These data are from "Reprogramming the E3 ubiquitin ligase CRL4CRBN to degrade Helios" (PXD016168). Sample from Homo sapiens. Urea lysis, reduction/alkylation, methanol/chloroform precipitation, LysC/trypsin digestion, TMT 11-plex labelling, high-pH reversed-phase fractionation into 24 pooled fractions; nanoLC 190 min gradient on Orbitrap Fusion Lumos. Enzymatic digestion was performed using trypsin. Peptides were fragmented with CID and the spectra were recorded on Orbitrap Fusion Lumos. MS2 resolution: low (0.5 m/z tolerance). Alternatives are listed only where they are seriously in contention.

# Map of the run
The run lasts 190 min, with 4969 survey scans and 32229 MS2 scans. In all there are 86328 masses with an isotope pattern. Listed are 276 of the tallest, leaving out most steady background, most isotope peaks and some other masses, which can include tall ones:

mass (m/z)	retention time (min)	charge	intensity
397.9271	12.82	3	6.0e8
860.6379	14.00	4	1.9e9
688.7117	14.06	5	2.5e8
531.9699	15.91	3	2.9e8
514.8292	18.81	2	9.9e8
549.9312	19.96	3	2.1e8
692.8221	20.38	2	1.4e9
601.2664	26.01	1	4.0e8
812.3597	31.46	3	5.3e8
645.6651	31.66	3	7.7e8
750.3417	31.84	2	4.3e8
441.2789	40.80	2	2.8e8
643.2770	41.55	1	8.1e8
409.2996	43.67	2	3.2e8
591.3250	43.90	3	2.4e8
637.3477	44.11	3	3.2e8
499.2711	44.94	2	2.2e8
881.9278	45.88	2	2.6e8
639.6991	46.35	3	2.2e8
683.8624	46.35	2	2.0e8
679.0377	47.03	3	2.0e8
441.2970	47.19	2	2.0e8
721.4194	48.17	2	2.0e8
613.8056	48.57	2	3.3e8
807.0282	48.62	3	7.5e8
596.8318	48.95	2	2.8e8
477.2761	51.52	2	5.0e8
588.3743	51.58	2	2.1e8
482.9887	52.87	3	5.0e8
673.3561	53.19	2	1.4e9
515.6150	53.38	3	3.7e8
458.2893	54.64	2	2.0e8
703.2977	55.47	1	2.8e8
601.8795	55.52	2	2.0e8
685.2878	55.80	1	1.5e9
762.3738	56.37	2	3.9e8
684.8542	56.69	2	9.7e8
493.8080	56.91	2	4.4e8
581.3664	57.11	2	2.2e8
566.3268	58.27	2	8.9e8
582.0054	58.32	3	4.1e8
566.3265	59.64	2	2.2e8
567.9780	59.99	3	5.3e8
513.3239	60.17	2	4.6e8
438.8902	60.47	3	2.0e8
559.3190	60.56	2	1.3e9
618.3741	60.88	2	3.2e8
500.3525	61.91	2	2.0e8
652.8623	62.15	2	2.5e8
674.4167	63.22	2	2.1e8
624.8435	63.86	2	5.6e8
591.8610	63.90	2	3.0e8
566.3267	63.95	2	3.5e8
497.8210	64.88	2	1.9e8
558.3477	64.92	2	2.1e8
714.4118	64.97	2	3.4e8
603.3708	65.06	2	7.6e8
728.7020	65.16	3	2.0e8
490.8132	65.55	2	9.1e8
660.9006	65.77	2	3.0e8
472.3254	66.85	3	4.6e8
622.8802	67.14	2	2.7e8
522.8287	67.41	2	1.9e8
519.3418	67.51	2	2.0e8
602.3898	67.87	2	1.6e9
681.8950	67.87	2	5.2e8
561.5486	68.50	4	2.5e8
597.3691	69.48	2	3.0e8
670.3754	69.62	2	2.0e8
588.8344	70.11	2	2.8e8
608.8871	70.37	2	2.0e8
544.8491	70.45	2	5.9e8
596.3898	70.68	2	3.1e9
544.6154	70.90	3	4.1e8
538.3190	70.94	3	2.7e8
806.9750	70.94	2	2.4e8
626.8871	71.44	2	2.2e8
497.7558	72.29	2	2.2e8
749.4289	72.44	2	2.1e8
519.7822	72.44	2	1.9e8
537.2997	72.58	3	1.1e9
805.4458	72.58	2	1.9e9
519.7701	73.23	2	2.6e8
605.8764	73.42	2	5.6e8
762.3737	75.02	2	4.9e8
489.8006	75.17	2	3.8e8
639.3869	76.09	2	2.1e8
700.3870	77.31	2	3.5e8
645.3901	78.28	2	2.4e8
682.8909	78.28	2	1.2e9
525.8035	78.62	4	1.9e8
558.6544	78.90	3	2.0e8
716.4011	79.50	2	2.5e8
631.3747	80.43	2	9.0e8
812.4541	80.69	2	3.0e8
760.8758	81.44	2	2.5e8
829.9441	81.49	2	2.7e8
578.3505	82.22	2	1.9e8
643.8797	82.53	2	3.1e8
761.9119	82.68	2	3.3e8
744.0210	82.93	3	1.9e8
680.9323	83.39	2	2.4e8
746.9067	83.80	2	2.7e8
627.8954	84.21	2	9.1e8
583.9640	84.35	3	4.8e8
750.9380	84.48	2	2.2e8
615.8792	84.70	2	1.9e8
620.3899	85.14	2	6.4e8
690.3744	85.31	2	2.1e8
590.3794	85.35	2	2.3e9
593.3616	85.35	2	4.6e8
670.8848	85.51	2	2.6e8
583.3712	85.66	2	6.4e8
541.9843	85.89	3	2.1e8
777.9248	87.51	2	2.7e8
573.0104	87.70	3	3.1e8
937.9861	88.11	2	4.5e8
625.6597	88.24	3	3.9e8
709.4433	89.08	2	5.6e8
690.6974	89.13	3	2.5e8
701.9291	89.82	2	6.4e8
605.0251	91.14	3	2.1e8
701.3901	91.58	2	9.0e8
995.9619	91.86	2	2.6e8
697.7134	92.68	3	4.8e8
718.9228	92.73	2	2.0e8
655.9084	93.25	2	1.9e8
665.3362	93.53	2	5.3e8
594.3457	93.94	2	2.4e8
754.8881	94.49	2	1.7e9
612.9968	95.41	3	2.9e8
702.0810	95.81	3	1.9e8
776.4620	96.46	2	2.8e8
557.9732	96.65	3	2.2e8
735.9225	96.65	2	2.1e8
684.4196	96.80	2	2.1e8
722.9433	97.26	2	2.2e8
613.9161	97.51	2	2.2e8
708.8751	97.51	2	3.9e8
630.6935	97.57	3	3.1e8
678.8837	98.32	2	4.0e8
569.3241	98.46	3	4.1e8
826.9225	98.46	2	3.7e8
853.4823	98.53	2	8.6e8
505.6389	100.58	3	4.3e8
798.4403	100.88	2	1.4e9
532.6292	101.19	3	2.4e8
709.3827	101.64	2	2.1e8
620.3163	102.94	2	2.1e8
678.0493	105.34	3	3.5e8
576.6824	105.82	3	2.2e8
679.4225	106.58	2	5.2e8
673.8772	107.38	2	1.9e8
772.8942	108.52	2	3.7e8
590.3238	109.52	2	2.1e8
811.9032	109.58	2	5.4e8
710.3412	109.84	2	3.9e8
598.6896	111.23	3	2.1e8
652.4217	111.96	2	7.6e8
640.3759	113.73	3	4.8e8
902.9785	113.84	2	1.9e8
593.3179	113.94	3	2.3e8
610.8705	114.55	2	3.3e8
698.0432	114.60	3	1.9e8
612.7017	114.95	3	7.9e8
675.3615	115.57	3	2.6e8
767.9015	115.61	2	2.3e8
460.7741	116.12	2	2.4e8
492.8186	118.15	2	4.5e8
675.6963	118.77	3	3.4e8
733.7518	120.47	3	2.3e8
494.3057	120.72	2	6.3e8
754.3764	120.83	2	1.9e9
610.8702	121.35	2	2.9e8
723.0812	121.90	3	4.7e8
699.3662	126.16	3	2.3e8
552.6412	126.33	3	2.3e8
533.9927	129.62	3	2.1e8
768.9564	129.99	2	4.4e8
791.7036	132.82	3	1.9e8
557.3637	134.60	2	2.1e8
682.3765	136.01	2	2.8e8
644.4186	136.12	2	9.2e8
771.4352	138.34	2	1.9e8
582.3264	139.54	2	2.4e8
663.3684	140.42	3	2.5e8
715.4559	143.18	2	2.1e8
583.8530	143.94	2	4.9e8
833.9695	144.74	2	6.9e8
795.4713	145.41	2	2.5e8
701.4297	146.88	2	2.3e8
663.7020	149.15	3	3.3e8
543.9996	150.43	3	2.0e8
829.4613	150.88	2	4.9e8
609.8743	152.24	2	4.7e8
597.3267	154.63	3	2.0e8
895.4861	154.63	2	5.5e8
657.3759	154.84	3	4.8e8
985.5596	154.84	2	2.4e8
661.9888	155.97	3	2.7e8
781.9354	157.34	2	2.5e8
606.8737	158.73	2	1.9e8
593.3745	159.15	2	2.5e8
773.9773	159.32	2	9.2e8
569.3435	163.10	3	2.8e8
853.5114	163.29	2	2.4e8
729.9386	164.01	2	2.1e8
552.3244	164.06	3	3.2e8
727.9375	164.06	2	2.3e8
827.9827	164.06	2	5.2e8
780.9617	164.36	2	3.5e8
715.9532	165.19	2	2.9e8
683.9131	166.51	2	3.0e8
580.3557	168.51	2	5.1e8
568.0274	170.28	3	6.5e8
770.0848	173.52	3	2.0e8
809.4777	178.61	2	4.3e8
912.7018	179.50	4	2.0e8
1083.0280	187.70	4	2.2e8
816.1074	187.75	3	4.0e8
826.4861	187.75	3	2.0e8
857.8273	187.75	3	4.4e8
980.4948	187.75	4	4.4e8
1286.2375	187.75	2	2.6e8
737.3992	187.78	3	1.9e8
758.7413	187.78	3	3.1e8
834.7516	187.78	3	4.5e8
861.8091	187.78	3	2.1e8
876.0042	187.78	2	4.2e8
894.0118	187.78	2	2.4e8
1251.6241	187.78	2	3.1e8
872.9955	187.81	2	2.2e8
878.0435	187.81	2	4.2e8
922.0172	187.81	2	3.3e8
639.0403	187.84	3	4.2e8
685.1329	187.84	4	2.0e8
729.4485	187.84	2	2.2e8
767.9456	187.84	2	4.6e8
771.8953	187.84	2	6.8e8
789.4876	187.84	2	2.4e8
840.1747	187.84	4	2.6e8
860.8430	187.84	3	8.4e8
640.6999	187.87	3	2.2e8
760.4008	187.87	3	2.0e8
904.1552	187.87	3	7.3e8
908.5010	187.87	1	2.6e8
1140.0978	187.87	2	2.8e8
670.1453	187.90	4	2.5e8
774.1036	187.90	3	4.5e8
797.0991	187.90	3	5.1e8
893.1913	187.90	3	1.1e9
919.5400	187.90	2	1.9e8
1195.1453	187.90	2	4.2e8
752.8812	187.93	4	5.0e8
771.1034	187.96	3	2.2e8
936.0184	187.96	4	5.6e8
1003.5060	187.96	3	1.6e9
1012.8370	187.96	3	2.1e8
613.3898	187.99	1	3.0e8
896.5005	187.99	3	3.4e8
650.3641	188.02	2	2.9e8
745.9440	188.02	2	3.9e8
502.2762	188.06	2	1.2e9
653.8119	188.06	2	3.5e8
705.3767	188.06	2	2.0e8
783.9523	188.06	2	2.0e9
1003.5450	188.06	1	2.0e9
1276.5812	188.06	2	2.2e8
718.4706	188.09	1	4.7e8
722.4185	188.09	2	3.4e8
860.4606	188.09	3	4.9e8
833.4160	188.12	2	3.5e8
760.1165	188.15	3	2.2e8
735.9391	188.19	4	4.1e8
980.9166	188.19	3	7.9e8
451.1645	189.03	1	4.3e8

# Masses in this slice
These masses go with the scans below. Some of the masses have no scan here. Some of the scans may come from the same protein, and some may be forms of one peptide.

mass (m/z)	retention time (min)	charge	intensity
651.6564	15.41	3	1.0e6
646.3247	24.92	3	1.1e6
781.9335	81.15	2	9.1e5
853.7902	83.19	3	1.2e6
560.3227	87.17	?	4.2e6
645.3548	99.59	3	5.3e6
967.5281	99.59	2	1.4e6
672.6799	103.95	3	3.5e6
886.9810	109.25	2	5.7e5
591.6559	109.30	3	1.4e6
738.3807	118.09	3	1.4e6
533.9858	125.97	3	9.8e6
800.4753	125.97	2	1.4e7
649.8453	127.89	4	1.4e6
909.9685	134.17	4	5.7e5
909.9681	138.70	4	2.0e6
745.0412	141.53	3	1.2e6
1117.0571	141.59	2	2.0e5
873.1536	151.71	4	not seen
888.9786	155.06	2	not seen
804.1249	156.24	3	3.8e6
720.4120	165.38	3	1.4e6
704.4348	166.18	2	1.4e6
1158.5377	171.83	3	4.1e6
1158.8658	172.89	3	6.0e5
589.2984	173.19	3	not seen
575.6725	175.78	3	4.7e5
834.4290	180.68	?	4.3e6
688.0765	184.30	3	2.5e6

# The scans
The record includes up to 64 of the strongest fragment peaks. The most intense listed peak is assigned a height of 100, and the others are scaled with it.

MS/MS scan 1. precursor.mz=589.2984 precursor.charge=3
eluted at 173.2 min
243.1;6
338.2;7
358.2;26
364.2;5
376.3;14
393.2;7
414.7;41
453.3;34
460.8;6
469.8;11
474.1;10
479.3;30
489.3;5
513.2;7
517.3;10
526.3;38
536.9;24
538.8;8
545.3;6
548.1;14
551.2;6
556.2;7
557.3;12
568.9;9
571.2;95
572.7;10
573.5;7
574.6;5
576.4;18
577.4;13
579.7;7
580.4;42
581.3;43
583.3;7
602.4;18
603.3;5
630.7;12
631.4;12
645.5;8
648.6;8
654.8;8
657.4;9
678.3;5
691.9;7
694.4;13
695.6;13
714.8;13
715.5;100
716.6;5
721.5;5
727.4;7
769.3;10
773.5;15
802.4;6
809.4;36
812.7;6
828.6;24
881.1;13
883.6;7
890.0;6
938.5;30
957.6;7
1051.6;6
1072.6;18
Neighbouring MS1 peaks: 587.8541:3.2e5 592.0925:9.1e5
Interpretation: (tmt)-DAEGILEDLQS(fo)YR
Match confidence: high
Protein: CYFIP-related Rac1 interactor B (CYRIB, Q9NUQ9)
Marked peaks:
715.5 → b5
581.3 → y4
414.7 → b6^2+
526.3 → y8^2+
809.4 → y6
453.3 → y3
479.3 → b7^2+
938.5 → y7
828.6 → b6
536.9 → b8^2+
602.4 → b4
1072.6 → b8
694.4 → y5
714.8 → b11^2+
469.8 → y7^2+
517.3 → a3 or y8-H2O^2+
657.4 → b10^2+
648.6 → b10-H2O^2+
338.2 → y2
957.6 → b7
460.8 → y7-H2O^2+
545.3 → b3
1051.6 → y8
716.6 → b5 13C
603.3 → b4 13C

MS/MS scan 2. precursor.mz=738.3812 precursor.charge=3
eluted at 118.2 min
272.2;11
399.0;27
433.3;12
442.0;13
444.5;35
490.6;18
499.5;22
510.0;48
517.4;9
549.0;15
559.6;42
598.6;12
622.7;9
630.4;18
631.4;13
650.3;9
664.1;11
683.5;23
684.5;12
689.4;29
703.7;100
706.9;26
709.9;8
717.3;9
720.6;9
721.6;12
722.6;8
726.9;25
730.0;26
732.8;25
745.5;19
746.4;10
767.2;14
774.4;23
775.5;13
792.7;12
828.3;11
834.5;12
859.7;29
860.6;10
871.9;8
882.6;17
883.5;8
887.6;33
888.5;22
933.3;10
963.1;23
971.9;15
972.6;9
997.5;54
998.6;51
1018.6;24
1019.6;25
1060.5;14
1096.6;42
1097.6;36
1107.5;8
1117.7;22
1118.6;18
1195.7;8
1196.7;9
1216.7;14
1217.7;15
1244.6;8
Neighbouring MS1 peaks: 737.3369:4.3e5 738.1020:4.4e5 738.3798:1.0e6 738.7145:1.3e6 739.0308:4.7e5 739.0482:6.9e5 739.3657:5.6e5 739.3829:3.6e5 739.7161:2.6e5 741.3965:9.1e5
Interpretation: (tmt)-LSSPC(cam)IMVVN(deam)HDASSIPR
Match confidence: high
Protein: RNA cytosine C(5)-methyltransferase NSUN2 (NSUN2, Q08J23)
Marked peaks:
997.5 → y9
510.0 → b7^2+
1096.6 → y10
559.6 → y5 or b8^2+
1097.6 → y10 13C
444.5 → b6^2+
887.6 → b6
732.8 → parent-H2O^3+
1018.6 → b7
774.4 → b5
1117.7 → b8
888.5 → b6 13C
499.5 → y9^2+
745.5 → y7
1118.6 → b8 13C
630.4 → y6
882.6 → y8
971.9 → b16^2+
549.0 → y10^2+
1216.7 → b9
442.0 → y8^2+
775.5 → b5 13C
792.7 → b12^2+
598.6 → y11^2+
272.2 → y2
664.1 → y12^2+
746.4 → y7 13C
720.6 → y13^2+
517.4 → b3
883.5 → y8 13C
1195.7 → y11
871.9 → b14^2+

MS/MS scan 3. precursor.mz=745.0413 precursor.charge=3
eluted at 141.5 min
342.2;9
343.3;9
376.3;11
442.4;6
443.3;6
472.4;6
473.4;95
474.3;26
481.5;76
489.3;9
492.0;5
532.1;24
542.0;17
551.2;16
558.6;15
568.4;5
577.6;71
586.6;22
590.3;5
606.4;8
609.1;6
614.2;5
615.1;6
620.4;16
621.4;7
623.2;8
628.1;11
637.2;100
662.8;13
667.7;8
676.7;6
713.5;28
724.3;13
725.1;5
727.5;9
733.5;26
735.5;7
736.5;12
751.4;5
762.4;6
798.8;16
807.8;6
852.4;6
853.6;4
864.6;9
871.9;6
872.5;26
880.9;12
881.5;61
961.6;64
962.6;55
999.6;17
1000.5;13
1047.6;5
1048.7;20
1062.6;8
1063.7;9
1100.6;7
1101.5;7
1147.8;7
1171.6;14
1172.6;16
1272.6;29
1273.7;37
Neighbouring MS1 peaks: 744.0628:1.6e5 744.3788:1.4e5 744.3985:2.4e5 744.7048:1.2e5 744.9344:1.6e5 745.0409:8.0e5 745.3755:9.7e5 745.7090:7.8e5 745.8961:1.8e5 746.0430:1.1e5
Interpretation: (tmt)-EDGGYTFTATPEDFPK(tmt)
Match confidence: very high
Protein: Transducin beta-like protein 2 (TBL2, Q9Y4P3)
Marked peaks:
637.2 → b10^2+
473.4 → y2
481.5 → y6^2+
577.6 → b9-H2O^2+
961.6 → y6
1272.6 → b10
532.1 → y7^2+
586.6 → b9^2+
542.0 → b8-H2O^2+
999.6 → b7
620.4 → y3
551.2 → b8^2+
558.6 → y8-H2O^2+
1171.6 → b9
1000.5 → b7 13C
880.9 → b14^2+ or y14^2+
628.1 → b10-H2O^2+
376.3 → y1
864.6 → y5
1062.6 → y7
1100.6 → b8
735.5 → y4
621.4 → y3 13C
852.4 → b6
751.4 → b5

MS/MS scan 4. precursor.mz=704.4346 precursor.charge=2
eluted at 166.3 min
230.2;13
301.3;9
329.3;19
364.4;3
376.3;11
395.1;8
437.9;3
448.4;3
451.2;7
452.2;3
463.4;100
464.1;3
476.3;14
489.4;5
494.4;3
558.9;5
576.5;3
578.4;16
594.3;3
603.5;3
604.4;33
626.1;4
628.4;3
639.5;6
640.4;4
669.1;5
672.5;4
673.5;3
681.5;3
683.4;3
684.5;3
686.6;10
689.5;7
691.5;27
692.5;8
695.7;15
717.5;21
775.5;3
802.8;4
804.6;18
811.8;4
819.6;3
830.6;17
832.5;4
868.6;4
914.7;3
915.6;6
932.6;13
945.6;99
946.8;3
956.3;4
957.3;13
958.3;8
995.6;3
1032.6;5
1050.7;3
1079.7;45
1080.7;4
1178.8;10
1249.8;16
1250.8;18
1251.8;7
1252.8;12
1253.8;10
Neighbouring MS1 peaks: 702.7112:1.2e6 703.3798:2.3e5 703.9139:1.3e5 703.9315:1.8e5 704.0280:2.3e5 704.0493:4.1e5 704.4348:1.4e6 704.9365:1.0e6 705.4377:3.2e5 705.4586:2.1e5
Interpretation: (tmt)-VFQILDSK(tmt)
Match confidence: very high
Protein: Fatty acyl-CoA reductase 2 (FAR2, Q96K12)
Marked peaks:
463.4 → y2
945.6 → b6
1079.7 → y7
604.4 → b3
691.5 → y4
717.5 → b4
329.3 → b1
804.6 → y5
830.6 → b5
578.4 → y3
695.7 → parent-H2O^2+
476.3 → b2
932.6 → y6
376.3 → y1
301.3 → a1
692.5 → y4 13C
689.5 → a4
915.6 → y6-NH3
1032.6 → b7
1080.7 → y7 13C
576.5 → a3
914.7 → y6-H2O
946.8 → b6 13C
448.4 → a2

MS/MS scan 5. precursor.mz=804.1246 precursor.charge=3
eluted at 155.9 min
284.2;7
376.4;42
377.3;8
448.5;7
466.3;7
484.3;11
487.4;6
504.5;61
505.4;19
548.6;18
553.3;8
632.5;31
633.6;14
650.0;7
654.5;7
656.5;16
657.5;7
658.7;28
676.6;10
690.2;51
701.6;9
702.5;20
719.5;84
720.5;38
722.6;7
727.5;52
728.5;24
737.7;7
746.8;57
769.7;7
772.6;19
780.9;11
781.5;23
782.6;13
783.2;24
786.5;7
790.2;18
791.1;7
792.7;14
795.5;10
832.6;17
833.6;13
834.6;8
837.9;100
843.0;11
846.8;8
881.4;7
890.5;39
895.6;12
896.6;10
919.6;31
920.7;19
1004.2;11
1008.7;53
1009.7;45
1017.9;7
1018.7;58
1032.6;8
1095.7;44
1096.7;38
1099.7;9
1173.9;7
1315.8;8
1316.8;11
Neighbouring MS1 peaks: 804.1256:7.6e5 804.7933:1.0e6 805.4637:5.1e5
Interpretation: (tmt)-TPEVAPALSPDALSISQQK(tmt)
Match confidence: very high
Protein: Transport and Golgi organization protein 6 homolog (TANGO6, Q9C0B7)
Marked peaks:
719.5 → y4
504.5 → y2
746.8 → b13^2+
1008.7 → b8
727.5 → b5
690.2 → b12^2+
1095.7 → b9
376.4 → y1
890.5 → b16^2+
720.5 → y4 13C
1096.7 → b9 13C
632.5 → y3
919.6 → y6
658.7 → y10^2+
728.5 → b5 13C
920.7 → y6 13C
505.4 → y2 13C
790.2 → b14^2+
548.6 → b9^2+
832.6 → y5
656.5 → b4
633.6 → y3 13C
895.6 → b7
843.0 → y14^2+
377.3 → y1 13C
1032.6 → y7
846.8 → b15^2+
1315.8 → y10
657.5 → b4 13C
737.7 → b13-H2O^2+
654.5 → b11^2+
487.4 → y2-NH3

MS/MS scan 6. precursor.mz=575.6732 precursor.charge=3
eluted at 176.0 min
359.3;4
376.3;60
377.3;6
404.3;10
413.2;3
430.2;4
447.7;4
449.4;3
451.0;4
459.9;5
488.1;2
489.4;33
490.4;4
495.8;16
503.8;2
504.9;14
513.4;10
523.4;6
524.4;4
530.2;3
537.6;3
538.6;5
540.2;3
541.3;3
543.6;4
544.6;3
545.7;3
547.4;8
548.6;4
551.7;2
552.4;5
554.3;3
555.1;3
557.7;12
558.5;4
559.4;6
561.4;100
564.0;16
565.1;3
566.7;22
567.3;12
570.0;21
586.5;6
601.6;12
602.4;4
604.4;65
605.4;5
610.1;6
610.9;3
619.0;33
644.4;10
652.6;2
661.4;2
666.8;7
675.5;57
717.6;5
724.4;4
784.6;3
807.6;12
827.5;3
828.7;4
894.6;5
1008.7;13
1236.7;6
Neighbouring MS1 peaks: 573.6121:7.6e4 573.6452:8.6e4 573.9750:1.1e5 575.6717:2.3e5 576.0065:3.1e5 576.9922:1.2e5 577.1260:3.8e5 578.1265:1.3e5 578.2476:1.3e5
Interpretation: (tmt)-ALVMYSNLDLK(tmt)
Match confidence: very high
Protein: Pseudouridylate synthase TRUB2, mitochondrial (TRUB2, O95900)
Marked peaks:
561.4 → b8^2+
604.4 → y3
376.3 → y1
675.5 → b10^2+
619.0 → b9^2+
489.4 → y2
570.0 → parent-H2O^3+
495.8 → b7-H2O^2+
504.9 → b7^2+
1008.7 → b7
807.6 → b5
513.4 → b3
644.4 → b4
404.3 → b5^2+
377.3 → y1 13C
586.5 → y3-H2O
1236.7 → b9
717.6 → y4
894.6 → b6
459.9 → y6^2+
605.4 → y3 13C
490.4 → y2 13C
541.3 → y7^2+

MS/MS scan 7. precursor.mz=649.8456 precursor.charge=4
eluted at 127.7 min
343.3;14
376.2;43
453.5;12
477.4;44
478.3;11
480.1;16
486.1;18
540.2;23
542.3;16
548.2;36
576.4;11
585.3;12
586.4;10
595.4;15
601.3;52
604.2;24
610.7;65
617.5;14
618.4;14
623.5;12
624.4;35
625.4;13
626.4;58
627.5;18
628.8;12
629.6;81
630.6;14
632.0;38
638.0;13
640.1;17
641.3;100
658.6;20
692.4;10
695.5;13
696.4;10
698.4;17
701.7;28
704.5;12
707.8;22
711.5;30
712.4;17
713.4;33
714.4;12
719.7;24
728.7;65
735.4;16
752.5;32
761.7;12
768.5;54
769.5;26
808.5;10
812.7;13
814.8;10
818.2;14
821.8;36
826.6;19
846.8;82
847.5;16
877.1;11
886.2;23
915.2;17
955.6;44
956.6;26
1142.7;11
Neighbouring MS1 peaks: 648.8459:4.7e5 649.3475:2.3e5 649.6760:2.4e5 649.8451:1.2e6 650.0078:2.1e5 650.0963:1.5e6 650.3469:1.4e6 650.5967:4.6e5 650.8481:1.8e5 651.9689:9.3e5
Interpretation: (tmt)-IPADSLEWHENLGHGSFTK(tmt)
Match confidence: very high
Protein: Tyrosine-protein kinase JAK3 (JAK3, P52333)
Marked peaks:
846.8 → b13^2+
629.6 → b15^3+
610.7 → b14^3+
728.7 → y11^2+
626.4 → b4
768.5 → y5
955.6 → b7
477.4 → y2
376.2 → y1
548.2 → y12^3+
821.8 → y12^2+
624.4 → y3
713.4 → b5
752.5 → b11-H2O^2+ or y18^3+
711.5 → y4
956.6 → b7 13C
769.5 → y5 13C
886.2 → y13^2+
826.6 → b6
627.5 → b4 13C
712.4 → y4 13C
915.2 → b14^2+
640.1 → b9^2+
595.4 → y9^2+
818.2 → b12^2+
343.3 → b1
625.4 → y3 13C
695.5 → b5-H2O or b10-H2O^2+
761.7 → b11^2+
714.4 → b5 13C
453.5 → y6^2+
704.5 → b10^2+
478.3 → y2 13C
808.5 → b6-H2O

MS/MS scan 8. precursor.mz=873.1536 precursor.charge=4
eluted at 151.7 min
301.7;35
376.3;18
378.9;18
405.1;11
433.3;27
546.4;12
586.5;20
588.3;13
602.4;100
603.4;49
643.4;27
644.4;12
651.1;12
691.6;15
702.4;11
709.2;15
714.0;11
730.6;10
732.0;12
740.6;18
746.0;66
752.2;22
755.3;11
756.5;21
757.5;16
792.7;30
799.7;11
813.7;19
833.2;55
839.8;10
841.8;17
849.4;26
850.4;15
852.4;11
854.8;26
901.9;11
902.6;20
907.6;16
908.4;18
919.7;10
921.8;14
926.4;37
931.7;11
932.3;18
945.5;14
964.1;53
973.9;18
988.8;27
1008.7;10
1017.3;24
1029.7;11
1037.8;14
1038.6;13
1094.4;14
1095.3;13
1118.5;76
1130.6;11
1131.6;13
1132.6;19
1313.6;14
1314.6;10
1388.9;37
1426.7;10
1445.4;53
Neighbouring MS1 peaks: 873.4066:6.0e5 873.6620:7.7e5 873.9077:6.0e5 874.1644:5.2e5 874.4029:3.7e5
Interpretation: (tmt)-AGPGADNGEEGEIEEEMENPEM(ox)VDLPEK(tmt)
Match confidence: moderate
Alternatives: (tmt)-AGPGADNGEEGEIEEEM(ox)ENPEMVDLPEK(tmt), very low
The site of the modification is ambiguous.
Protein: Metastasis-associated protein MTA1 (MTA1, Q13330)
Marked peaks for the leading candidate:
602.4 → y3
964.1 → b17-H2O^2+
603.4 → y3 13C
301.7 → y3^2+
376.3 → y1
907.6 → b16^2+
709.2 → y10^2+
1037.8 → b18^2+
1313.6 → b12
1094.4 → b19^2+
852.4 → b8-NH3
1314.6 → b12 13C
1426.7 → b13

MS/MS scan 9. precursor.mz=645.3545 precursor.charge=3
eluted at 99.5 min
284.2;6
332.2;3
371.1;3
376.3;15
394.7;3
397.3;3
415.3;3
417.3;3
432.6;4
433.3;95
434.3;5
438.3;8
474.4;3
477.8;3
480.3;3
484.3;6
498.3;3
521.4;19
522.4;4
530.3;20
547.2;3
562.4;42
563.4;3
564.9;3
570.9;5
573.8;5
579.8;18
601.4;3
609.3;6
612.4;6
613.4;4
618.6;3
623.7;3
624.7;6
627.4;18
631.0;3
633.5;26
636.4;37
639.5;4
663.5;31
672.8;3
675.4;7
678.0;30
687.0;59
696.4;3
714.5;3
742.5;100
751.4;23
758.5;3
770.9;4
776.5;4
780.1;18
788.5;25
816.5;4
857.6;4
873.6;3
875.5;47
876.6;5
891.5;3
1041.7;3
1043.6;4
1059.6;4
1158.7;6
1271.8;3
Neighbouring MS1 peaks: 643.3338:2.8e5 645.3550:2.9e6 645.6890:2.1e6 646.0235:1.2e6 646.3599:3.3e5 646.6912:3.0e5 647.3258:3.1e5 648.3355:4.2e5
Interpretation: (tmt)-ESTQLSPADLTEGK(tmt)
Match confidence: very high
Protein: RNA cytosine C(5)-methyltransferase NSUN2 (NSUN2, Q08J23)
Marked peaks:
742.5 → b12-H2O^2+
433.3 → y2
687.0 → b11^2+
875.5 → b6
562.4 → y3
636.4 → b10^2+
663.5 → y4
678.0 → b11-H2O^2+
788.5 → b5 or y13^2+
751.4 → b12^2+
530.3 → y8^2+
521.4 → y8-H2O^2+
627.4 → b10-H2O^2+
579.8 → b9^2+
780.1 → b13^2+
376.3 → y1
675.4 → b4
1158.7 → b9
570.9 → b9-H2O^2+
434.3 → y2 13C
573.8 → y9^2+
876.6 → b6 13C
857.6 → b6-H2O
1059.6 → y8
1043.6 → b8
776.5 → y5
415.3 → y2-H2O
758.5 → y5-H2O
1271.8 → b10
563.4 → y3 13C
332.2 → y4^2+
873.6 → y6-H2O
891.5 → y6

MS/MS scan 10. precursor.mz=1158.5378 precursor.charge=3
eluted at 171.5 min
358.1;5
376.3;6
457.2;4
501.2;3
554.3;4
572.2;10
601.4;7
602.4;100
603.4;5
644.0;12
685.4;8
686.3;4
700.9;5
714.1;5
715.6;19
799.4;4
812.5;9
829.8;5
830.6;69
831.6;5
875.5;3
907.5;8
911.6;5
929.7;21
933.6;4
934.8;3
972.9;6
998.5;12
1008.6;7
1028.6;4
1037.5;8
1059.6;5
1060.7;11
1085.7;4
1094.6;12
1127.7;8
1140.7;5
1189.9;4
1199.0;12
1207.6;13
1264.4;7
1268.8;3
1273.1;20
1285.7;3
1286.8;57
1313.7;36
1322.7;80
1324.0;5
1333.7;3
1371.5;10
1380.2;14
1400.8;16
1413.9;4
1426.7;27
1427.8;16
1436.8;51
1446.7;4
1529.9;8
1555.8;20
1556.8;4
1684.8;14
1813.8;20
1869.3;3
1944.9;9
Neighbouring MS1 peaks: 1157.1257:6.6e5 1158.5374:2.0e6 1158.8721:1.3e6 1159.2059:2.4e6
Interpretation: (tmt)-AGPGADNGEEGEIEEEMENPEMVDLPEK(tmt)
Match confidence: very high
Protein: Metastasis-associated protein MTA1 (MTA1, Q13330)
Marked peaks:
602.4 → y3
1322.7 → b23^2+
830.6 → y5
1286.8 → y9
1436.8 → b25^2+
1313.7 → b12 or b23-H2O^2+
1426.7 → b13
929.7 → y6
1813.8 → b16
1273.1 → b22^2+
1555.8 → b14
715.6 → y4
1400.8 → y10
1427.8 → b13 13C
1684.8 → b15
1207.6 → b21^2+
644.0 → y9^2+
998.5 → b9
1094.6 → b19^2+
1060.7 → y7
812.5 → b7
1944.9 → b17
907.5 → b16^2+
1127.7 → b10
1529.9 → y11
1037.5 → b18^2+
376.3 → y1
700.9 → y10^2+
603.4 → y3 13C
911.6 → y6-H2O
831.6 → y5 13C
1028.6 → b18-H2O^2+
1085.7 → b19-H2O^2+
1556.8 → b14 13C
1285.7 → a12
1268.8 → y9-H2O

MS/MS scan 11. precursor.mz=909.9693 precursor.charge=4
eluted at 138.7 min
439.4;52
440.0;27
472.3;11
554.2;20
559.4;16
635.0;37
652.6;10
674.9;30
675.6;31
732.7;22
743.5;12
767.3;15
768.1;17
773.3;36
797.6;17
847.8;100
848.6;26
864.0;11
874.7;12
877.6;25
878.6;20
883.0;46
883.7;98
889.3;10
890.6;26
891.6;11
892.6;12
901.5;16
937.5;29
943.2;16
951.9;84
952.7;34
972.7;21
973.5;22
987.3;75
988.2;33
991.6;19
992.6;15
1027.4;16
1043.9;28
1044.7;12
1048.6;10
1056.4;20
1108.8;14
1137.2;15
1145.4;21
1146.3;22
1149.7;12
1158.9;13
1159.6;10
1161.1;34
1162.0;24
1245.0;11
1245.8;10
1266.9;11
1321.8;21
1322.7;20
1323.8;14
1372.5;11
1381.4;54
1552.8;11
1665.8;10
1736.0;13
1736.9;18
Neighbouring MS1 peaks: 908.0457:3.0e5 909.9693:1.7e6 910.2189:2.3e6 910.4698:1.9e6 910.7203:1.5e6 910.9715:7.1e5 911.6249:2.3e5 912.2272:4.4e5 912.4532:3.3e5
Interpretation: (tmt)-LESPSFTGTGDTEIAHATEDLENN(deam)GSK(tmt)K(tmt)
Match confidence: very high
Protein: RNA cytosine C(5)-methyltransferase NSUN2 (NSUN2, Q08J23)
Marked peaks:
847.8 → y11^2+
951.9 → y13^2+
987.3 → y14^2+
439.4 → y4^2+
883.0 → y21^3+ or y12^2+
674.9 → y8^2+
1043.9 → y15^2+
890.6 → b6
877.6 → y4
732.7 → y9^2+
973.5 → b7-H2O
1145.4 → b20^2+
972.7 → b17^2+
1321.8 → b11
1322.7 → b11 13C
991.6 → b7
559.4 → b3
1158.9 → y17^2+
1736.0 → b15
1149.7 → b9
743.5 → b5
864.0 → y20^3+
1245.0 → y19^2+
891.6 → b6 13C
472.3 → b2
1048.6 → b8

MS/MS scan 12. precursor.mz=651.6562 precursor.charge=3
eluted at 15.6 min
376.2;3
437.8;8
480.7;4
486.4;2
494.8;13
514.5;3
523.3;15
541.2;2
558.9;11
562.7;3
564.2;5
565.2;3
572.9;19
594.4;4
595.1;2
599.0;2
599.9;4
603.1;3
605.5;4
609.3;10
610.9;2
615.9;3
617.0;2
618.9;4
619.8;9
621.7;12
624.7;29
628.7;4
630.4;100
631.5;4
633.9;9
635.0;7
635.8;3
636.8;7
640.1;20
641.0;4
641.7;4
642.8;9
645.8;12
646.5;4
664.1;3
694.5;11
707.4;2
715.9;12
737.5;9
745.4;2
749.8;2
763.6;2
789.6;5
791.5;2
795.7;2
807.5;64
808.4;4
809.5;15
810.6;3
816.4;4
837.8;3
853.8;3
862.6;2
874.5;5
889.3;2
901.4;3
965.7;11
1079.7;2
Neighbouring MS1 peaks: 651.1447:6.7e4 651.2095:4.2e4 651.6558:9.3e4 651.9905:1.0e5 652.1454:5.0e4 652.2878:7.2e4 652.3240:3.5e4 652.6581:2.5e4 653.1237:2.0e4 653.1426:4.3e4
Interpretation: (tmt)-SYEQHNGVDGNM(ox)K(tmt)
Match confidence: very high
Protein: Metastasis-associated protein MTA1 (MTA1, Q13330)
Marked peaks:
630.4 → b9^2+
572.9 → b8^2+
523.3 → y2 or b7^2+
809.5 → y5
494.8 → b6^2+
645.8 → parent-H2O^3+
715.9 → b11^2+
694.5 → y4
965.7 → y7
609.3 → b3
737.5 → b4 or y11^2+
437.8 → b5^2+
874.5 → b5
789.6 → b12^2+
810.6 → y5 13C
376.2 → y1
1079.7 → y8
791.5 → y5-H2O

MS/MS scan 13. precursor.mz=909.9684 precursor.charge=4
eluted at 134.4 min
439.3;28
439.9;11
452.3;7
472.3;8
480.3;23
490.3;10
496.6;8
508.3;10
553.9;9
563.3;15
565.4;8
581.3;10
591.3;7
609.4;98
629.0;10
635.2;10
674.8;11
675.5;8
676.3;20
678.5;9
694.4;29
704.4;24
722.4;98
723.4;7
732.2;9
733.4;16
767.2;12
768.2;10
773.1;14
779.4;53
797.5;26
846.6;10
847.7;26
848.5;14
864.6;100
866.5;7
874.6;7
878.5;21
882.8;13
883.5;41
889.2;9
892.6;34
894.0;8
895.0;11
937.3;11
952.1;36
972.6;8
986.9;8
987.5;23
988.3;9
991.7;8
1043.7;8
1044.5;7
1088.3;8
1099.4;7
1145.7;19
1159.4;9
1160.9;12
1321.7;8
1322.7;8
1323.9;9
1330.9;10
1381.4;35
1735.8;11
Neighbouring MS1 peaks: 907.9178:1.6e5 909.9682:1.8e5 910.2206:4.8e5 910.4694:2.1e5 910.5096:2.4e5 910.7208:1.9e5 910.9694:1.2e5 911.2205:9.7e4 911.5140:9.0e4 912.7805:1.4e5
Same precursor as scan 11, but 4 min earlier. Shared peaks include scan 11's b7, b11, b15, b17^2+, y4^2+, y11^2+, y14^2+ and y15^2+.
Interpretation: (tmt)-LESPSFTGTGDTEIAHATEDLENN(deam)GSK(tmt)K(tmt)
Match confidence: moderate
Alternatives: (tmt)-LESPSFTGTGDTEIAHATEDLEN(deam)NGSK(tmt)K(tmt), very low
The site of the modification is ambiguous.
Protein: RNA cytosine C(5)-methyltransferase NSUN2 (NSUN2, Q08J23)
Marked peaks for the leading candidate:
439.3 → y4^2+
847.7 → y11^2+
733.4 → y2 or y16-H2O^3+
773.1 → y17^3+
937.3 → b16^2+
1735.8 → b15
1330.9 → y8-H2O
553.9 → y6^2+
1323.9 → y21^2+
1043.7 → y15^2+
472.3 → b2
991.7 → b7
1321.7 → b11
986.9 → y14^2+
972.6 → b17^2+
1322.7 → b11 13C

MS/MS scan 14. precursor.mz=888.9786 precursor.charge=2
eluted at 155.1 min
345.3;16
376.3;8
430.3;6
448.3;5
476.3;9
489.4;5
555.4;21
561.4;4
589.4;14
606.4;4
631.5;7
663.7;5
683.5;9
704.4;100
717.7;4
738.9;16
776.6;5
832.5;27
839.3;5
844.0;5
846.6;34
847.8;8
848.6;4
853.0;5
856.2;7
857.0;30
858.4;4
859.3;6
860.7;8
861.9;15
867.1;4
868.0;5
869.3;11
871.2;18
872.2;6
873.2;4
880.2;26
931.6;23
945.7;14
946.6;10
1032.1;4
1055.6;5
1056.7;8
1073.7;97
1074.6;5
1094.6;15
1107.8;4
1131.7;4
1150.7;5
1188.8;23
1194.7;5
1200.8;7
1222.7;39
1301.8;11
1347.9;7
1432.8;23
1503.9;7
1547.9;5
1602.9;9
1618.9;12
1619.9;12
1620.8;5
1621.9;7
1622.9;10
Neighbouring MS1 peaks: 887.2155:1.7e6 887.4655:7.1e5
Interpretation: (tmt)-DMLDQVYQPLAVR
Match confidence: very high
Protein: Transport and Golgi organization protein 6 homolog (TANGO6, Q9C0B7)
Marked peaks:
704.4 → b4
1073.7 → y9
1222.7 → b8
846.6 → y7
832.5 → b5
880.2 → parent-H2O^2+
931.6 → b6
1188.8 → y10
1432.8 → y12 or b10
555.4 → y5
345.3 → b1 or y3
1094.6 → b7
945.7 → y8
589.4 → b3
1301.8 → y11
946.6 → y8 13C
683.5 → y6
1602.9 → b12
476.3 → b2
1056.7 → y9-NH3
847.8 → y7 13C
1503.9 → b11
1194.7 → a8
448.3 → a2
1074.6 → y9 13C
561.4 → a3

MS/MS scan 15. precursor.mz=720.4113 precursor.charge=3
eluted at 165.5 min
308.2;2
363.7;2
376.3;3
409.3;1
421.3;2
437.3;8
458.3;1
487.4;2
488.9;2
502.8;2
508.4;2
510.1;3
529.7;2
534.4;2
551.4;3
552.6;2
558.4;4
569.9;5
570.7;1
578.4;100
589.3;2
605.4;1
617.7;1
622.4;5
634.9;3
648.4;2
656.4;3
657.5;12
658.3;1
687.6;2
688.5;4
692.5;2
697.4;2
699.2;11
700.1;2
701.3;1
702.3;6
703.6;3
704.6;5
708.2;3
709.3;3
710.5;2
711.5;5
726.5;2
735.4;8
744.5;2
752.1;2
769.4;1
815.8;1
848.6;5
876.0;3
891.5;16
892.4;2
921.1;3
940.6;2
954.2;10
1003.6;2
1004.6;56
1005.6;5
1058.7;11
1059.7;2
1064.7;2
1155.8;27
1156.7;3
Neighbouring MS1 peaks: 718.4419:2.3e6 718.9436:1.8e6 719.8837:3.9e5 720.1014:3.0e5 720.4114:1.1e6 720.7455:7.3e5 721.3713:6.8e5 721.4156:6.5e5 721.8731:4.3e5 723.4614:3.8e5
Interpretation: (tmt)-QEAVSM(ox)IPPLLLNVRPH
Match confidence: very high
Protein: RNA cytosine C(5)-methyltransferase NSUN2 (NSUN2, Q08J23)
Marked peaks:
578.4 → y10^2+
1004.6 → b7
1155.8 → y10
891.5 → b6
657.5 → b4
1058.7 → y9
954.2 → b15^2+
735.4 → y6
848.6 → y7
622.4 → y5
1005.6 → b7 13C
558.4 → b3
656.4 → b10^2+
1156.7 → y10 13C
551.4 → b8^2+
876.0 → b14^2+
634.9 → y11^2+
726.5 → b5-H2O
892.4 → b6 13C
508.4 → y4
1059.7 → y9 13C
658.3 → b4 13C

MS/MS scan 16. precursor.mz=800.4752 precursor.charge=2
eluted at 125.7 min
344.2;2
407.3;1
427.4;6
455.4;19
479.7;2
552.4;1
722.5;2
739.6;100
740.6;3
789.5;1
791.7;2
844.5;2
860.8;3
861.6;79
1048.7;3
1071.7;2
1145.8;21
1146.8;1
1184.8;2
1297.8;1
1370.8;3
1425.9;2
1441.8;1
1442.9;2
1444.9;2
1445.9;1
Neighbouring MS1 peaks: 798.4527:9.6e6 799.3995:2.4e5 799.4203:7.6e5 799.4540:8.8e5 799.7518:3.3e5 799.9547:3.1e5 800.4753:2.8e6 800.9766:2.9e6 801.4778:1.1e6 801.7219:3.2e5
Interpretation: (tmt)-PQPPPDPLLLQR
Match confidence: very high
Protein: Fermitin family homolog 3 (FERMT3, Q86UX7)
Marked peaks:
739.6 → y6
861.6 → b6
1145.8 → y10
455.4 → b2
427.4 → a2
740.6 → y6 13C
1048.7 → y9
791.7 → parent-H2O^2+
1184.8 → b9
722.5 → y6-NH3
1425.9 → b11
1071.7 → b8
844.5 → b6-NH3
1297.8 → b10
552.4 → b3
1146.8 → y10 13C

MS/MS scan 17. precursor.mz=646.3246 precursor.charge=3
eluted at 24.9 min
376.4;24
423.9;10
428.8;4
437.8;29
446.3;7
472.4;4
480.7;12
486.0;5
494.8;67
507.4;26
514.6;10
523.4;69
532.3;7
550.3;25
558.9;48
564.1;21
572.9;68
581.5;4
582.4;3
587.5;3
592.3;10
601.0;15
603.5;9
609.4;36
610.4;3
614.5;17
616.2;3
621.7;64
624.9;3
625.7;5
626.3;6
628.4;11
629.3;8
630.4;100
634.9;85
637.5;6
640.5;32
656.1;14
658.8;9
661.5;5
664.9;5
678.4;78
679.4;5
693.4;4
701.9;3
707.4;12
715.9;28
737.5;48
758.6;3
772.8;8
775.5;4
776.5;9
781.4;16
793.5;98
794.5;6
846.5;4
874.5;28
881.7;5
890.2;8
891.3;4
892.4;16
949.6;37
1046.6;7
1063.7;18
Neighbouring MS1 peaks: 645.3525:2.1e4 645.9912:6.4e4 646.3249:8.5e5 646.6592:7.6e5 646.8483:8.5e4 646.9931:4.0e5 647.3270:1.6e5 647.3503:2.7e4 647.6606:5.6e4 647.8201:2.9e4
Against scan 12, this peptide measures about 15.99 Da lighter. Recurring here: that scan's b3, b5, b6^2+, b8^2+, b9^2+, b11^2+ and y1. Shifted by that mass, divided by the ion's charge: that scan's b12^2+ to 781.4, y4 to 678.4, y5 to 793.5, y7 to 949.6, y8 to 1063.7.
Interpretation: (tmt)-SYEQHNGVDGNMK(tmt)
Match confidence: very high
Protein: Metastasis-associated protein MTA1 (MTA1, Q13330)
Marked peaks:
630.4 → b9^2+
793.5 → y5
678.4 → y4
523.4 → b7^2+
572.9 → b8^2+
494.8 → b6^2+
737.5 → b4
949.6 → y7
609.4 → b3
640.5 → parent-H2O^3+
715.9 → b11^2+
874.5 → b5
507.4 → y2
376.4 → y1
1063.7 → y8
892.4 → y6
781.4 → b12^2+
601.0 → y9^2+
656.1 → y10-H2O^2+
514.6 → b7-H2O^2+
658.8 → b10^2+
603.5 → y3-H2O
776.5 → y5-NH3
532.3 → y8^2+
1046.6 → y8-NH3
794.5 → y5 13C
664.9 → y10^2+
661.5 → y4-NH3
679.4 → y4 13C
775.5 → y5-H2O
610.4 → b3 13C

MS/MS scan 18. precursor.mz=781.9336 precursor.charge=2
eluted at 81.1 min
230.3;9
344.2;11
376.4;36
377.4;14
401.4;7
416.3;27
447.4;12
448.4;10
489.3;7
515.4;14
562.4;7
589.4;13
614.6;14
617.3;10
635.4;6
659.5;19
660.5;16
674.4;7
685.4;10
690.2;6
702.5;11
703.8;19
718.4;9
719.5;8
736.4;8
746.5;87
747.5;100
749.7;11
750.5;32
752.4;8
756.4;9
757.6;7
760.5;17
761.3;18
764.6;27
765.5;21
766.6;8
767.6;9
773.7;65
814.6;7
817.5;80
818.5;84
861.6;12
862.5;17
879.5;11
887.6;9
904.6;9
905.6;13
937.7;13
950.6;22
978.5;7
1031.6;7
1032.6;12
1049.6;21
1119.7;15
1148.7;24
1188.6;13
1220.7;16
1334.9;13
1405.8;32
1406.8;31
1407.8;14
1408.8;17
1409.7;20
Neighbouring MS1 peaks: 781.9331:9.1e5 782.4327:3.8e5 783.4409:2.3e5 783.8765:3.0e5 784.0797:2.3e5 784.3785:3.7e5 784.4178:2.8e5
Interpretation: (tmt)-NTSGIDSPWK(tmt)
Match confidence: very high
Protein: Period circadian protein homolog 2 (PER2, O15055)
Marked peaks:
746.5 → y4
817.5 → b6
376.4 → y1
659.5 → y3
515.4 → b3-NH3
589.4 → b4
861.6 → y5
344.2 → b1
702.5 → b5
685.4 → b5-NH3
904.6 → b7
887.6 → b7-NH3
674.4 → a5
1031.6 → y7
562.4 → y2

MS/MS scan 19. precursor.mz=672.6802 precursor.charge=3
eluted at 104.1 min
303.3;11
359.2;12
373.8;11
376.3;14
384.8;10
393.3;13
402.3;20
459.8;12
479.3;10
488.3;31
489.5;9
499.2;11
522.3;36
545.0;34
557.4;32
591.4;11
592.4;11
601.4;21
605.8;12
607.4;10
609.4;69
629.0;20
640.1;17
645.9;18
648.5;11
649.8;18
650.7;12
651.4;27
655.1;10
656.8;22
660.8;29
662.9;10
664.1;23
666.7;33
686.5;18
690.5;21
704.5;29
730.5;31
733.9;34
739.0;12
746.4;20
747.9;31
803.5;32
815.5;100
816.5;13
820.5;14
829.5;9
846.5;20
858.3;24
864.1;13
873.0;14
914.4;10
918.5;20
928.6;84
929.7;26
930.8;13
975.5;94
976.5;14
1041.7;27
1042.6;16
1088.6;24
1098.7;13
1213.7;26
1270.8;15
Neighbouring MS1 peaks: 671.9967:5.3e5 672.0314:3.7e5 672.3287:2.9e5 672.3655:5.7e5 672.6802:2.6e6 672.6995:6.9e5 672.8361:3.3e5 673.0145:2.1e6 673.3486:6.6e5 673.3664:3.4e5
Interpretation: (tmt)-VIDEELLGDGHSYSPR
Match confidence: very high
Protein: Proteasome subunit beta type-4 (PSMB4, P28070)
Marked peaks:
815.5 → b5
975.5 → y9
928.6 → b6
609.4 → y5
522.3 → y4
545.0 → y10^2+
666.7 → parent-H2O^3+
557.4 → b3
803.5 → y7
488.3 → y9^2+
747.9 → b12^2+
730.5 → y13^2+
704.5 → b11^2+
1041.7 → b7
929.7 → b6 13C
1213.7 → b9
1088.6 → y10
601.4 → y11^2+
746.4 → y6
918.5 → y8
402.3 → y7^2+
686.5 → b4
1042.6 → b7 13C
1270.8 → b10
873.0 → b14^2+
976.5 → y9 13C
820.5 → b13-H2O^2+
1098.7 → b8
816.5 → b5 13C
864.1 → b14-H2O^2+
739.0 → b12-H2O^2+
359.2 → y3
459.8 → y8^2+
591.4 → y5-H2O
373.8 → y6^2+
607.4 → b9^2+
829.5 → b13^2+

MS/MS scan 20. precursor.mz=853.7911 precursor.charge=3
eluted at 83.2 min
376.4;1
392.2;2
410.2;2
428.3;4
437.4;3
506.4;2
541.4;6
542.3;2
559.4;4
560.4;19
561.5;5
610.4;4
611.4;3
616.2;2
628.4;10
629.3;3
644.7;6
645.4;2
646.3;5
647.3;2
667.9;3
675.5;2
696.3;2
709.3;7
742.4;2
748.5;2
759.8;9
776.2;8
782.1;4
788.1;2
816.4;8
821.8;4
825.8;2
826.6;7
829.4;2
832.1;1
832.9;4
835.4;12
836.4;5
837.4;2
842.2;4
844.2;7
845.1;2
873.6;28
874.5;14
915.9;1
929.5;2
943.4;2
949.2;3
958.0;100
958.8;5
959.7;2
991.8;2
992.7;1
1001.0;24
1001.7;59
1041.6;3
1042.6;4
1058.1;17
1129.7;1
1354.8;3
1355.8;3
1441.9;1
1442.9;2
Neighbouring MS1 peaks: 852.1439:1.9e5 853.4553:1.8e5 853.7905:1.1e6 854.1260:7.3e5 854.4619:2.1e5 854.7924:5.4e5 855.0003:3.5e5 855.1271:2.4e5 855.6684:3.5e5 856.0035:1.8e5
Interpretation: ESTQLSPADLTEGK(tmt)PTDPSK(tmt)
Match confidence: very high
Protein: RNA cytosine C(5)-methyltransferase NSUN2 (NSUN2, Q08J23)
Marked peaks:
958.0 → y14^2+
873.6 → y6 or y12^2+
560.4 → y3
835.4 → b14-H2O^2+ or b14-NH3^2+
759.8 → y10^2+
816.4 → y11^2+
844.2 → b14^2+
644.7 → y8^2+
541.4 → b5-H2O
561.5 → y3 13C
646.3 → b6
559.4 → b5
1042.6 → b10
428.3 → b4-H2O
437.4 → y6^2+
647.3 → b6 13C
616.2 → y7^2+
929.5 → b9

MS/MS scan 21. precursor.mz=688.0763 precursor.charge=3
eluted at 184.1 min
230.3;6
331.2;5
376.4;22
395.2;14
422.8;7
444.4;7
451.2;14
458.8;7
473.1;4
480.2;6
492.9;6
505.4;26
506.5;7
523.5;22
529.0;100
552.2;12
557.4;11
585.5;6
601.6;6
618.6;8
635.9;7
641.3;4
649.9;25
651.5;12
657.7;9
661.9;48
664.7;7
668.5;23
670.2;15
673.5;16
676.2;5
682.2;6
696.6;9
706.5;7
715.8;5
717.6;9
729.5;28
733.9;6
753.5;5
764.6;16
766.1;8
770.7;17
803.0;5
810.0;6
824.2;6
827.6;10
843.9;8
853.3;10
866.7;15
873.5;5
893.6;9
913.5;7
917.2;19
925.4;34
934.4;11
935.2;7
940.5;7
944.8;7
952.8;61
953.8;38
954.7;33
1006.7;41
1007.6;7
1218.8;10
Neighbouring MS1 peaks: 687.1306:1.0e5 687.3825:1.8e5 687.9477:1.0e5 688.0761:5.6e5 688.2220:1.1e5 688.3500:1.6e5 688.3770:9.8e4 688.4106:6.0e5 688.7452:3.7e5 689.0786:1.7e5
Interpretation: (tmt)-TLIMRPDLELQFK(tmt)
Match confidence: very high
Protein: Zinc finger MIZ domain-containing protein 2 (ZMIZ2, Q8NF64)
Marked peaks:
529.0 → b7^2+
1006.7 → y6
505.4 → y2-H2O
649.9 → b9^2+
376.4 → y1
523.5 → y2
770.7 → b11^2+
764.6 → y4
866.7 → y12^2+
651.5 → y3
557.4 → b3
1218.8 → y8
827.6 → b5-NH3
893.6 → y5
422.8 → b5^2+
706.5 → b10^2+
444.4 → b2
1007.6 → y6 13C
506.5 → y2-H2O 13C
585.5 → b8^2+
810.0 → y11^2+
331.2 → b1
753.5 → y10^2+

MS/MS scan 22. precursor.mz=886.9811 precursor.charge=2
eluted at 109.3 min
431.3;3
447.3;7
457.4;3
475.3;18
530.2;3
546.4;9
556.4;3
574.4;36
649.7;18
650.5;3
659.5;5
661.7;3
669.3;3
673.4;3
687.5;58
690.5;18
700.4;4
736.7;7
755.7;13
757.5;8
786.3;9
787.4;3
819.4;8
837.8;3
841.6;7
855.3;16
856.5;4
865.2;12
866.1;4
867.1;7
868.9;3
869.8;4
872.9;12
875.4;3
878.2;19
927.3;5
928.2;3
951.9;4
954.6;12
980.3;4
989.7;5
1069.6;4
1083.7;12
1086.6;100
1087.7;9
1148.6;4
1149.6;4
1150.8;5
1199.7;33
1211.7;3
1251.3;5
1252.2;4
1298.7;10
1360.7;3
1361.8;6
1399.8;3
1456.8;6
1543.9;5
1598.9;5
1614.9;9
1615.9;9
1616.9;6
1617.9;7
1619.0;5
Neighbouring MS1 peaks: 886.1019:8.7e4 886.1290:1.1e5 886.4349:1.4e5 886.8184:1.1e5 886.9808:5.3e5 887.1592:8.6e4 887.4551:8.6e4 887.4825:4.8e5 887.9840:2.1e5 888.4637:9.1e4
Interpretation: (tmt)-SGTVLPAVEQC(cam)LNR
Match confidence: very high
Protein: Ankyrin repeat domain-containing protein 36A (ANKRD36, A6QL64) (or a close relative)
Marked peaks:
1086.6 → y9
687.5 → b5
574.4 → b4
1199.7 → y10
878.2 → parent-H2O^2+
475.3 → b3
690.5 → y5
1083.7 → b9
954.6 → b8
1298.7 → y11
1087.7 → y9 13C
546.4 → a4
819.4 → y6
447.3 → a3
659.5 → a5
1598.9 → b13
1069.6 → y9-NH3
700.4 → y12^2+
556.4 → b4-H2O
457.4 → b3-H2O
1211.7 → b10
1399.8 → y12
673.4 → y5-NH3

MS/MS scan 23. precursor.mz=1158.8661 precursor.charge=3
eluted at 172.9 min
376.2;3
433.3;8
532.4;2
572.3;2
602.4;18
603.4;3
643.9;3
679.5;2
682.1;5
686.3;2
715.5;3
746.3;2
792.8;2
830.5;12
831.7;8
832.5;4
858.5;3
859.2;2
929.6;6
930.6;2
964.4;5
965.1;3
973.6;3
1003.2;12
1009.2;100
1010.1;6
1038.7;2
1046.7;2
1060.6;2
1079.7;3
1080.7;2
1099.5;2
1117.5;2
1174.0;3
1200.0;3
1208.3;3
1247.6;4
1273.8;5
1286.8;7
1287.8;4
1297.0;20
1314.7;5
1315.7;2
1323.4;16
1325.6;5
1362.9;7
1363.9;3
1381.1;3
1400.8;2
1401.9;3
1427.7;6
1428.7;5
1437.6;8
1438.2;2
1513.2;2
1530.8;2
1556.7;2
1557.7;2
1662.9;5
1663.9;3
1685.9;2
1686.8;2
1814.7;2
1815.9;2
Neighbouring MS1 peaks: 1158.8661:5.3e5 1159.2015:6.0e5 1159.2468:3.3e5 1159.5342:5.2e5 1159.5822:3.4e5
Relative to scan 10, this peptide measures about 0.98 Da heavier. Shared peaks include scan 10's y3, y4, y5, y6, y7, y9, y9^2+ and y10.
Interpretation: (tmt)-AGPGADN(deam)GEEGEIEEEMENPEMVDLPEK(tmt)
Match confidence: high
Protein: Metastasis-associated protein MTA1 (MTA1, Q13330)
Marked peaks:
602.4 → y3
1323.4 → b23^2+ or y21-NH3^2+
830.5 → y5
1437.6 → b25^2+ or y23-H2O^2+
1286.8 → y9
929.6 → y6
1427.7 → b13
1428.7 → b13 13C
964.4 → b17-H2O^2+
1287.8 → y9 13C
973.6 → b17^2+
643.9 → y9^2+
1174.0 → y18^2+
376.2 → y1
715.5 → y4
603.4 → y3 13C
1556.7 → b14
1685.9 → b15
1060.6 → y7
1814.7 → b16
930.6 → y6 13C
1557.7 → b14 13C
1400.8 → y10
1815.9 → b16 13C
1686.8 → b15 13C

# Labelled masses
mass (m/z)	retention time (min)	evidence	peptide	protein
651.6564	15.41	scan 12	(tmt)-SYEQHNGVDGNM(ox)K(tmt)	MTA1
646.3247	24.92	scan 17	(tmt)-SYEQHNGVDGNMK(tmt)	MTA1
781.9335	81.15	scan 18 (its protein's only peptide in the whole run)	(tmt)-NTSGIDSPWK(tmt)	PER2 (rests on one peptide)
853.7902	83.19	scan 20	ESTQLSPADLTEGK(tmt)PTDPSK(tmt)	NSUN2
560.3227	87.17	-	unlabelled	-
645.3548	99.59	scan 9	(tmt)-ESTQLSPADLTEGK(tmt)	NSUN2
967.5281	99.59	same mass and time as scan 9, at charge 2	(tmt)-ESTQLSPADLTEGK(tmt)	NSUN2
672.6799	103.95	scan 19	(tmt)-VIDEELLGDGHSYSPR	PSMB4
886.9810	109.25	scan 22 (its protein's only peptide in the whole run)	(tmt)-SGTVLPAVEQC(cam)LNR	ANKRD36 (or a close relative) (rests on one peptide)
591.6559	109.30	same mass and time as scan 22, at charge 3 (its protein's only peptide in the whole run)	(tmt)-SGTVLPAVEQC(cam)LNR	ANKRD36 (or a close relative) (rests on one peptide)
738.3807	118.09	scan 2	(tmt)-LSSPC(cam)IMVVN(deam)HDASSIPR	NSUN2
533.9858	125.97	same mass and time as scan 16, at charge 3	(tmt)-PQPPPDPLLLQR	FERMT3
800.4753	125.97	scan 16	(tmt)-PQPPPDPLLLQR	FERMT3
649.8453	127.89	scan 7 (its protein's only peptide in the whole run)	(tmt)-IPADSLEWHENLGHGSFTK(tmt)	JAK3 (rests on one peptide)
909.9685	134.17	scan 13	(tmt)-LESPSFTGTGDTEIAHATEDLENN(deam)GSK(tmt)K(tmt) (site uncertain)	NSUN2
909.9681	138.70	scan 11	(tmt)-LESPSFTGTGDTEIAHATEDLENN(deam)GSK(tmt)K(tmt)	NSUN2
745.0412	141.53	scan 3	(tmt)-EDGGYTFTATPEDFPK(tmt)	TBL2
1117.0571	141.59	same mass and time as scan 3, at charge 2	(tmt)-EDGGYTFTATPEDFPK(tmt)	TBL2
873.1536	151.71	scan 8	(tmt)-AGPGADNGEEGEIEEEMENPEM(ox)VDLPEK(tmt) (site uncertain)	MTA1
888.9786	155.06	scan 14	(tmt)-DMLDQVYQPLAVR	TANGO6
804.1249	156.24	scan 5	(tmt)-TPEVAPALSPDALSISQQK(tmt)	TANGO6
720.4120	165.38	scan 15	(tmt)-QEAVSM(ox)IPPLLLNVRPH	NSUN2
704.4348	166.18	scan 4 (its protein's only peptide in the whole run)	(tmt)-VFQILDSK(tmt)	FAR2 (rests on one peptide)
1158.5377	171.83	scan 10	(tmt)-AGPGADNGEEGEIEEEMENPEMVDLPEK(tmt)	MTA1
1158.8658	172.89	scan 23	(tmt)-AGPGADN(deam)GEEGEIEEEMENPEMVDLPEK(tmt)	MTA1
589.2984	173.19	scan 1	(tmt)-DAEGILEDLQS(fo)YR	CYRIB
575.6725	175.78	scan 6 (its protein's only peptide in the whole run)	(tmt)-ALVMYSNLDLK(tmt)	TRUB2 (rests on one peptide)
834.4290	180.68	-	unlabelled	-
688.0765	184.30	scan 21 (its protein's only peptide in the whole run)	(tmt)-TLIMRPDLELQFK(tmt)	ZMIZ2 (rests on one peptide)

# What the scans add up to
- Scans 2, 9, 11, 13, 15 and 20: 5 peptides of RNA cytosine C(5)-methyltransferase NSUN2 (NSUN2, Q08J23). These scans cover residues 161-177, 231-248 and 451-498 of its 767 residues.
- Scans 5 and 14: 2 peptides of Transport and Golgi organization protein 6 homolog (TANGO6, Q9C0B7). These scans cover residues 125-143 and 261-273 of its 1094 residues.
- Scans 8, 10, 12, 17 and 23: 2 peptides of Metastasis-associated protein MTA1 (MTA1, Q13330). These scans cover residues 71-98 and 584-596 of its 715 residues.